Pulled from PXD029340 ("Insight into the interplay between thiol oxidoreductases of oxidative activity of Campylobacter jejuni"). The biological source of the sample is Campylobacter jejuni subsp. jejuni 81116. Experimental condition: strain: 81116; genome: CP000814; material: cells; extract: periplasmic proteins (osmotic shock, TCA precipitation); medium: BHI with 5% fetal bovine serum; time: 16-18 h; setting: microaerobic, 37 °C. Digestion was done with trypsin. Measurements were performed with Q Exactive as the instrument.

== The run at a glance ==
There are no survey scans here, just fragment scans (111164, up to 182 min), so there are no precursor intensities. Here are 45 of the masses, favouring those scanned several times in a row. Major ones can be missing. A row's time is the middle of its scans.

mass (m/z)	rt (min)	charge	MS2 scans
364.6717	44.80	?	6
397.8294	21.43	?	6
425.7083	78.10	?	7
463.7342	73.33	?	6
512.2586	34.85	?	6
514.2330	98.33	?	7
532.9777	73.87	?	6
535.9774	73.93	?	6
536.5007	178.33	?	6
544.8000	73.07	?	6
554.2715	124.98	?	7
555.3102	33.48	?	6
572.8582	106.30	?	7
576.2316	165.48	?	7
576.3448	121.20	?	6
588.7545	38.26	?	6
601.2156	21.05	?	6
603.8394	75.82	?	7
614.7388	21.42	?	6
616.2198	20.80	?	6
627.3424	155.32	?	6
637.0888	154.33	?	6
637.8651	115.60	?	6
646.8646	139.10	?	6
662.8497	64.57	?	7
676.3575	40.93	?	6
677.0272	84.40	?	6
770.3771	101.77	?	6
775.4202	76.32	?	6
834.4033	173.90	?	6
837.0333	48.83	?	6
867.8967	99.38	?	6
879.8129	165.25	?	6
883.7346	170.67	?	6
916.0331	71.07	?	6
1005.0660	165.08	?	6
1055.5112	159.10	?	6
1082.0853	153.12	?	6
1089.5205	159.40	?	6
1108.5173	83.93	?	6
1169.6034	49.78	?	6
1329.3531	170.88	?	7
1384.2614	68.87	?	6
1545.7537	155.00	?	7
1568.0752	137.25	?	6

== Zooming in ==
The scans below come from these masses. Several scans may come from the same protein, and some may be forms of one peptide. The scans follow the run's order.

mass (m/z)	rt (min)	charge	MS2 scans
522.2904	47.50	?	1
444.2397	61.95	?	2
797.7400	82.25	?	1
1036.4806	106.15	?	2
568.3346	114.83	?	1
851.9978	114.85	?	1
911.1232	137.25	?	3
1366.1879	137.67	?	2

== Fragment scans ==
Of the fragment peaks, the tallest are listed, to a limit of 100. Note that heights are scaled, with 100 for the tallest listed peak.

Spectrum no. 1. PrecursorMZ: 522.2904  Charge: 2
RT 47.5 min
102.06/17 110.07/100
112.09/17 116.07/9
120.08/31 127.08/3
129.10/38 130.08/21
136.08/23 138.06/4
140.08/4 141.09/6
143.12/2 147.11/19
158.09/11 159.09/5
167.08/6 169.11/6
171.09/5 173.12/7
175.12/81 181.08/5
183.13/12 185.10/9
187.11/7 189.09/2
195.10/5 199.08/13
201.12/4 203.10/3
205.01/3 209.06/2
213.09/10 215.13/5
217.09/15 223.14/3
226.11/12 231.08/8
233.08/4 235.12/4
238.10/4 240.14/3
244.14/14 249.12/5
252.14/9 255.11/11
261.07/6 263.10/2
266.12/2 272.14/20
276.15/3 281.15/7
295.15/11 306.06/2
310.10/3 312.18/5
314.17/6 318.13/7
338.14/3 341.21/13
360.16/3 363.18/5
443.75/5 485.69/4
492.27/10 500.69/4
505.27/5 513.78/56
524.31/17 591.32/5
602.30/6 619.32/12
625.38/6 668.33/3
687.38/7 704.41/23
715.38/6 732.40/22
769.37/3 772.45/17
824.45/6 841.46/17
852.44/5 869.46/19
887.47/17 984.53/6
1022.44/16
Annotated peaks: 110.07: Imm-H, 112.09: Imm-R-NH3, 120.08: Imm-F, 158.09: y1-NH3, 175.12: y1, 201.12: int. IS, 244.14: a2, 255.11: b2-NH3, 263.10: int. DF, 272.14: b2, 295.15: y2-NH3, 312.18: y2, 513.78: precursor-NH3(2+), 591.32: a5, 602.30: b5-NH3, 619.32: b5, 625.38: y5, 704.41: a6, 715.38: b6-NH3, 732.40: b6, 772.45: y6, 852.44: b7-NH3, 869.46: b7, 887.47: y7
Candidate sequences:
1. RDFISLHR (very strong, 99%)

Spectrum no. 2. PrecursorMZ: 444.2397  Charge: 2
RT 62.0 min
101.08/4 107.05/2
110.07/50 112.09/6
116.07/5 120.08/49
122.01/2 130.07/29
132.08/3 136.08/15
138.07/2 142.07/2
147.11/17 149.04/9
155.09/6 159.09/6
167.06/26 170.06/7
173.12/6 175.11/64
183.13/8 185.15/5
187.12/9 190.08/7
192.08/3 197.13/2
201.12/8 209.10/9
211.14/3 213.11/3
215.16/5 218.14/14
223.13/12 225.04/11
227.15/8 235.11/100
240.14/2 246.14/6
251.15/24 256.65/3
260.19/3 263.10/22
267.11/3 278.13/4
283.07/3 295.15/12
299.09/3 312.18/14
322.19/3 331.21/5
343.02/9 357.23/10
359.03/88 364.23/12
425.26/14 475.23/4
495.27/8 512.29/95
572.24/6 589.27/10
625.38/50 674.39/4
Annotated peaks: 110.07: Imm-H, 120.08: Imm-F, 201.12: int. IS, 235.11: a2, 251.15: int. LH, 256.65: y4(2+), 263.10: b2, 295.15: y2-NH3, 312.18: y2, 425.26: y3, 495.27: y4-NH3, 512.29: y4, 625.38: y5
Candidate sequences:
1. DFISLHR (weak, 50%)
2. something else (weak, 50%)

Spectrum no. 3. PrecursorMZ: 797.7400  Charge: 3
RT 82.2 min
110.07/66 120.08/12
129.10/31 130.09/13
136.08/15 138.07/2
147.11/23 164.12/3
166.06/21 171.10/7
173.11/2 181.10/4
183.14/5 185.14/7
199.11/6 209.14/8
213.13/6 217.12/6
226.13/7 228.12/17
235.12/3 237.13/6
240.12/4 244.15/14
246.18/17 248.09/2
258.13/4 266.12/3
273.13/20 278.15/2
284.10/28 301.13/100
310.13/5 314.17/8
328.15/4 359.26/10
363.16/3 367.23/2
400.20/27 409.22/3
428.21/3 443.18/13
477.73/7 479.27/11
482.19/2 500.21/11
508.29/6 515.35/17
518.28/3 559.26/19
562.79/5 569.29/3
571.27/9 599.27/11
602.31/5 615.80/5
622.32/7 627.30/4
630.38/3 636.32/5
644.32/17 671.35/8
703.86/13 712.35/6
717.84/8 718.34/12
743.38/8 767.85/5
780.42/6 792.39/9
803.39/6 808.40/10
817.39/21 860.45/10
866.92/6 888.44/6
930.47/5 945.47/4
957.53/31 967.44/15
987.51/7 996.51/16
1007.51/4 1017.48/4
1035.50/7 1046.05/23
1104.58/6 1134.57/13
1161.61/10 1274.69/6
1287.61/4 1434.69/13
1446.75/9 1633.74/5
Annotated peaks: 110.07: Imm-H, 120.08: Imm-F, 129.10: y1-H2O, 130.09: y1-NH3, 136.08: Imm-Y, 147.11: y1, 181.10: int. PT-H2O, 199.11: int. PT, 209.14: int. HV-CO, 237.13: int. HV, 246.18: y2, 273.13: a2, 301.13: b2, 328.15: int. PTE, 359.26: y3, 400.20: b3, 409.22: int. TGLH, 443.18: int. PTED, 479.27: y9(2+), 515.35: y5, 559.26: b10(2+), 599.27: int. PTEDGV, 615.80: b11(2+), 630.38: y6, 644.32: b12(2+), 671.35: b6, 717.84: b13(2+), 743.38: y21(3+), 780.42: a7, 792.39: y15(2+), 808.40: b7, 945.47: b8, 957.53: y9, 967.44: b18(2+), 987.51: y19-H2O(2+), 996.51: y19(2+), 1046.05: y20(2+), 1104.58: y10, 1161.61: y11, 1274.69: y12, 1287.61: b12, 1434.69: b13, 1446.75: y14
Candidate sequences:
1. YHVTGLHHGDIGFPTEDGVIVK (very strong, 99%)

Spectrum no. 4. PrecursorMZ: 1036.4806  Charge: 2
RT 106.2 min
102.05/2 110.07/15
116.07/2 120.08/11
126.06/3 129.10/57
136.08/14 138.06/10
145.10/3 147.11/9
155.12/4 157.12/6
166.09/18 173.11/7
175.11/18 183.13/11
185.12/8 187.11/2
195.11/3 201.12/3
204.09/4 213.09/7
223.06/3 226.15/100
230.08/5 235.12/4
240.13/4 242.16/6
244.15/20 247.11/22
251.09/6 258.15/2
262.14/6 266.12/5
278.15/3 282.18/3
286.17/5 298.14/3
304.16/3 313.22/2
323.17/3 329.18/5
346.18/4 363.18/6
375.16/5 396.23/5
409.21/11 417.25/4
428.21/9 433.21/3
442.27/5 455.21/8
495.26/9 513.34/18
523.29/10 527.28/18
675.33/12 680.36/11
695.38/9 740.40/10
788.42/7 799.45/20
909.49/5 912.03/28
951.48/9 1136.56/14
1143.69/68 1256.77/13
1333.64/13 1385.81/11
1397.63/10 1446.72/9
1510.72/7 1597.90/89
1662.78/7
Annotated peaks: 136.08: Imm-Y, 247.11: b2, 282.18: b3-CH4SO, 304.16: y2, 346.18: b3, 417.25: y3, 433.21: b4, 788.42: y6, 951.48: y7, 1136.56: y9, 1333.64: y11-CH4SO, 1397.63: b12, 1446.72: y12-CH4SO, 1510.72: y12
Candidate sequences:
1. VM[+15.9949]VSELNM[+15.9949]GQYLEEIER (strong, 90%)

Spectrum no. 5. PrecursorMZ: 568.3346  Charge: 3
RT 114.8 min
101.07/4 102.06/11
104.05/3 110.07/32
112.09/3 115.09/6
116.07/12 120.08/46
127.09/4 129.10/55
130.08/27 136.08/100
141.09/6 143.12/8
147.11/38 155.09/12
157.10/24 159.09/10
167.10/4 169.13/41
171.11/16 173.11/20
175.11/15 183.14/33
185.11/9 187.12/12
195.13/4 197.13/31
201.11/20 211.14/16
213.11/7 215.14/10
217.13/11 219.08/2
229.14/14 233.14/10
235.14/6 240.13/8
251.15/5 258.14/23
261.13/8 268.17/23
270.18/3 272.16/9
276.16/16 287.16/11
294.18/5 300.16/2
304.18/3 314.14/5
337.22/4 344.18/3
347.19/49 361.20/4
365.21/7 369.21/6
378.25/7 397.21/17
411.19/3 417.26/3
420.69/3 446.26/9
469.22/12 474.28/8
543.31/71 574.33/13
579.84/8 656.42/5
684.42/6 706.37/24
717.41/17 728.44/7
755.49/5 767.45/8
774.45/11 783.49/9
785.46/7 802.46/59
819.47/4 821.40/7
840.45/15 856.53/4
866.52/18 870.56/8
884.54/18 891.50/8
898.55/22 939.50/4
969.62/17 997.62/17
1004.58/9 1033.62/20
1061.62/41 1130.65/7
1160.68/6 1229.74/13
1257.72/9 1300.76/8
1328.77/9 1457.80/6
Annotated peaks: 102.06: Imm-E, 112.09: Imm-R-NH3, 120.08: Imm-F, 129.10: a2, 136.08: Imm-Y, 143.12: int. GL-CO, 147.11: y1, 171.11: int. GL, 197.13: int. PV, 215.14: int. IT, 258.14: y2-H2O, 268.17: int. PVA, 270.18: b3, 272.16: y5(2+), 276.16: y2, 300.16: int. VAE, 304.18: int. FR, 347.19: y3, 397.21: int. PVAE, 417.26: int. LFR, 446.26: y4, 474.28: int. GLFR, 543.31: y5, 706.37: y6, 717.41: y12(2+), 755.49: a7, 783.49: b7, 802.46: y14(2+), 819.47: y7, 856.53: a8, 866.52: b8-H2O, 884.54: b8, 969.62: a9, 997.62: b9, 1130.65: y10, 1160.68: b10, 1229.74: a11, 1257.72: b11
Candidate sequences:
1. VGLFRPITLYPVAEK (very strong, 99%)

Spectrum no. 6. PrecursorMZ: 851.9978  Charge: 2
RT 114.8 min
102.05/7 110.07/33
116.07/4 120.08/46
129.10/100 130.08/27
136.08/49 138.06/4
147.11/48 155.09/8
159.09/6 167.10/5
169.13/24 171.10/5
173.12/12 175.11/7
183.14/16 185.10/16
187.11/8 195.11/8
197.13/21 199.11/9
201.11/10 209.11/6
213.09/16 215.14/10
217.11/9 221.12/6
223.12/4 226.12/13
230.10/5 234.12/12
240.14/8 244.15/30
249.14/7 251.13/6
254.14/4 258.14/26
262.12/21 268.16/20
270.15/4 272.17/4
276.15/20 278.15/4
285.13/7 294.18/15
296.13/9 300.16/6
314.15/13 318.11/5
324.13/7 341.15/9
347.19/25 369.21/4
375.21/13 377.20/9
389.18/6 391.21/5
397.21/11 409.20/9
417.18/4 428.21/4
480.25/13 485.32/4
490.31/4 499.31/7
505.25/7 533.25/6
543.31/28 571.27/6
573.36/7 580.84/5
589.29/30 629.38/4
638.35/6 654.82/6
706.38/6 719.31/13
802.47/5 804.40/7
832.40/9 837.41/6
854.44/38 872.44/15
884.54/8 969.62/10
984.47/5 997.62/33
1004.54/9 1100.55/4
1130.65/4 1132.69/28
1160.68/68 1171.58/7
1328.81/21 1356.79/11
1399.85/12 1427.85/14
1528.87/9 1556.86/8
The same neutral mass as scan 5, in a different charge state and at about the same time. Shared peaks include scan 5's b10, y1, y2, y3, y5, y6, y10 and y14(2+).
Annotated peaks: 120.08: Imm-F, 129.10: a2, 136.08: Imm-Y, 147.11: y1, 258.14: y2-H2O, 276.15: y2, 347.19: y3, 397.21: int. PVAE, 490.31: b9-H2O(2+), 499.31: b9(2+), 543.31: y5, 573.36: b5, 580.84: b10(2+), 629.38: b11(2+), 706.38: y6, 802.47: y14(2+), 884.54: b8, 969.62: a9, 997.62: b9, 1130.65: y10, 1132.69: a10, 1160.68: b10, 1328.81: a12, 1356.79: b12, 1399.85: a13, 1427.85: b13
Candidate sequences:
1. VGLFRPITLYPVAEK (very strong, 99%)

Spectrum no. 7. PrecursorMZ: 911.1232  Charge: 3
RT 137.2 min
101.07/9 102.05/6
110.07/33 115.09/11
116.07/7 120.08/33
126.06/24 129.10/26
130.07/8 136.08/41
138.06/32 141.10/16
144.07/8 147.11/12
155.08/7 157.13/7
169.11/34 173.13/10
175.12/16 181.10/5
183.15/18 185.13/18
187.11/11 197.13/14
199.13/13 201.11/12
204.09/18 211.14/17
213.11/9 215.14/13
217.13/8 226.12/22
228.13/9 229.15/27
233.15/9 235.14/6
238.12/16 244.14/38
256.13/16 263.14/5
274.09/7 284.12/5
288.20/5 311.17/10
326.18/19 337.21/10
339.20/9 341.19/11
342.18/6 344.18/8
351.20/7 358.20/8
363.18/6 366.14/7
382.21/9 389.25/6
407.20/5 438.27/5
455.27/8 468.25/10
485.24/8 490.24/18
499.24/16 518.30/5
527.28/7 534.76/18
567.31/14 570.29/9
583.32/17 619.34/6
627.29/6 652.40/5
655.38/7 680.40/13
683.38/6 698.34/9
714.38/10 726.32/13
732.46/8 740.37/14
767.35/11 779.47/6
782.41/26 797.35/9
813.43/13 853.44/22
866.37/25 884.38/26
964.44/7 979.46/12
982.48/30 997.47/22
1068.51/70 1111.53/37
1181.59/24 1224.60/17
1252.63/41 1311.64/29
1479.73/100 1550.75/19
Annotated peaks: 102.05: Imm-E, 110.07: Imm-H, 120.08: Imm-F, 136.08: Imm-Y, 141.10: a2, 175.12: y1, 238.12: int. PAS-H2O, 256.13: int. PAS, 288.20: y2, 344.18: int. ETI, 389.25: y3, 407.20: b4, 490.24: b10-H2O(2+), 499.24: b10(2+), 518.30: y4, 534.76: b11(2+), 619.34: y5, 726.32: b7, 740.37: y13(2+), 782.41: y6, 797.35: b8, 853.44: y7, 866.37: b9-H2O, 884.38: b9, 979.46: b10-H2O, 982.48: y8, 997.47: b10, 1068.51: b11, 1111.53: y9, 1181.59: b12, 1224.60: y10, 1252.63: b13, 1311.64: y11, 1479.73: y13, 1550.75: y14
Candidate sequences:
1. APTHGDFASIAIAPASLEEAYTETIR (very strong, 99%)

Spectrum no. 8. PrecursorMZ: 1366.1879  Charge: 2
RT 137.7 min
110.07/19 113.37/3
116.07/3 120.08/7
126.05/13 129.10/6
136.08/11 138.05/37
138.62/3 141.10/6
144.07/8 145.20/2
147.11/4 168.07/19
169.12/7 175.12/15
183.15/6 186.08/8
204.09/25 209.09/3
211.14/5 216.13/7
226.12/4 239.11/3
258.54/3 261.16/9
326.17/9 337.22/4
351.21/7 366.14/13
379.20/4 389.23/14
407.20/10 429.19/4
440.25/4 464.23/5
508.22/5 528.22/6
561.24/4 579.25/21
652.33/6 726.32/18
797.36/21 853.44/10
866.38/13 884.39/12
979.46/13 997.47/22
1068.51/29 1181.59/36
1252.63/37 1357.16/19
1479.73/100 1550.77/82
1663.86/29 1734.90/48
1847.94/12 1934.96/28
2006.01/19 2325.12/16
Same neutral mass as scan 7, in a different charge state and at about the same time. Shared peaks include scan 7's b10, b11, b12, b13, y1, y7, y13 and y14.
Annotated peaks: 110.07: Imm-H, 120.08: Imm-F, 141.10: a2, 175.12: y1, 239.11: int. TH, 407.20: b4, 464.23: b5, 561.24: b6-H2O, 579.25: b6, 726.32: b7, 797.36: b8, 853.44: y7, 866.38: b9-H2O, 884.39: b9, 979.46: b10-H2O, 997.47: b10, 1068.51: b11, 1181.59: b12, 1252.63: b13, 1357.16: precursor-H2O(2+), 1479.73: y13, 1550.77: y14, 1663.86: y15, 1734.90: y16
Candidate sequences:
1. APTHGDFASIAIAPASLEEAYTETIR (strong, 90%)

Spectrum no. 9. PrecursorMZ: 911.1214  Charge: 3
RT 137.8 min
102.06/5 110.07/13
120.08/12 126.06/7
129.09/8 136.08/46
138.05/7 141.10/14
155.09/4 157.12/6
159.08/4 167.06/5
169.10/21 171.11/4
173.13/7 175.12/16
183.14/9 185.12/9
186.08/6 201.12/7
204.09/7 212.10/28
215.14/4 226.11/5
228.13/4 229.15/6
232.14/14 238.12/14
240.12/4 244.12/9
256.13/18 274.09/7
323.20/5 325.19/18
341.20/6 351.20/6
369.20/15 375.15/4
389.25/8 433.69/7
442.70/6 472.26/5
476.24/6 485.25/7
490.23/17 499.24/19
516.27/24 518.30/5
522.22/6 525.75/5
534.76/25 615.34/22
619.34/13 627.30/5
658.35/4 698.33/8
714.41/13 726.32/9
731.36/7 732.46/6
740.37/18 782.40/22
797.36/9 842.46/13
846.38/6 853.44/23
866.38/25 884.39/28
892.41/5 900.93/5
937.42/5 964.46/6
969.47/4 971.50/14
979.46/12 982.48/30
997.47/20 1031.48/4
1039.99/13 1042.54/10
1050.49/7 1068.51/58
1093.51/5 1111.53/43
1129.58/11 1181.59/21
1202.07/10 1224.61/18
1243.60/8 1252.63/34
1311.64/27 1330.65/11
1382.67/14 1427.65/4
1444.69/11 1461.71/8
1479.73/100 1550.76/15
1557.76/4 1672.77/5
Same precursor as scan 7. The peaks in common include that scan's y7, y8, y9, y10, y11, y13, y13(2+) and y14.
Annotated peaks: 102.06: Imm-E, 110.07: Imm-H, 120.08: Imm-F, 136.08: Imm-Y, 141.10: a2, 175.12: y1, 238.12: int. PAS-H2O, 256.13: int. PAS, 389.25: y3, 433.69: b9-H2O(2+), 442.70: b9(2+), 490.23: b10-H2O(2+), 499.24: b10(2+), 518.30: y4, 525.75: b11-H2O(2+), 534.76: b11(2+), 619.34: y5, 726.32: b7, 731.36: y13-H2O(2+), 740.37: y13(2+), 782.40: y6, 797.36: b8, 853.44: y7, 866.38: b9-H2O, 884.39: b9, 969.47: a10, 979.46: b10-H2O, 982.48: y8, 997.47: b10, 1050.49: b11-H2O, 1068.51: b11, 1093.51: y9-H2O, 1111.53: y9, 1181.59: b12, 1224.61: y10, 1252.63: b13, 1311.64: y11, 1330.65: y25(2+), 1382.67: y12, 1461.71: y13-H2O, 1479.73: y13, 1550.76: y14
Candidate sequences:
1. APTHGDFASIAIAPASLEEAYTETIR (very strong, 99%)

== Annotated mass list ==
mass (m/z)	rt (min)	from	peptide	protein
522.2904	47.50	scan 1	RDFISLHR	2-oxoglutarate synthase subunit alpha (A0A5T1B4G0)
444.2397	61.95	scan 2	DFISLHR (only a guess)	2-oxoglutarate synthase subunit alpha (A0A5T1B4G0), if the peptide is right
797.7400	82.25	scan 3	YHVTGLHHGDIGFPTEDGVIVK	2-oxoglutarate synthase subunit alpha (A0A5T1B4G0)
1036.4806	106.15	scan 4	VM[+15.9949]VSELNM[+15.9949]GQYLEEIER	2-oxoglutarate synthase subunit alpha (A0A5T1B4G0)
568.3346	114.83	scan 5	VGLFRPITLYPVAEK	2-oxoglutarate synthase subunit alpha (A0A5T1B4G0)
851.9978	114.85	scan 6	VGLFRPITLYPVAEK	2-oxoglutarate synthase subunit alpha (A0A5T1B4G0)
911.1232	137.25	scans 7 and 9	APTHGDFASIAIAPASLEEAYTETIR	2-oxoglutarate synthase subunit alpha (A0A5T1B4G0)
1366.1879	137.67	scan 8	APTHGDFASIAIAPASLEEAYTETIR	2-oxoglutarate synthase subunit alpha (A0A5T1B4G0)

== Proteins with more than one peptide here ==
- Scans 1, 3, 4, 5, 6, 7, 8 and 9: 5 peptides of 2-oxoglutarate synthase subunit alpha (CNS02_06845, A0A5T1B4G0). These scans cover residues 127-152, 224-245, 301-315, 327-343 and 348-355 of its 374 residues. Scan 2 may belong here too.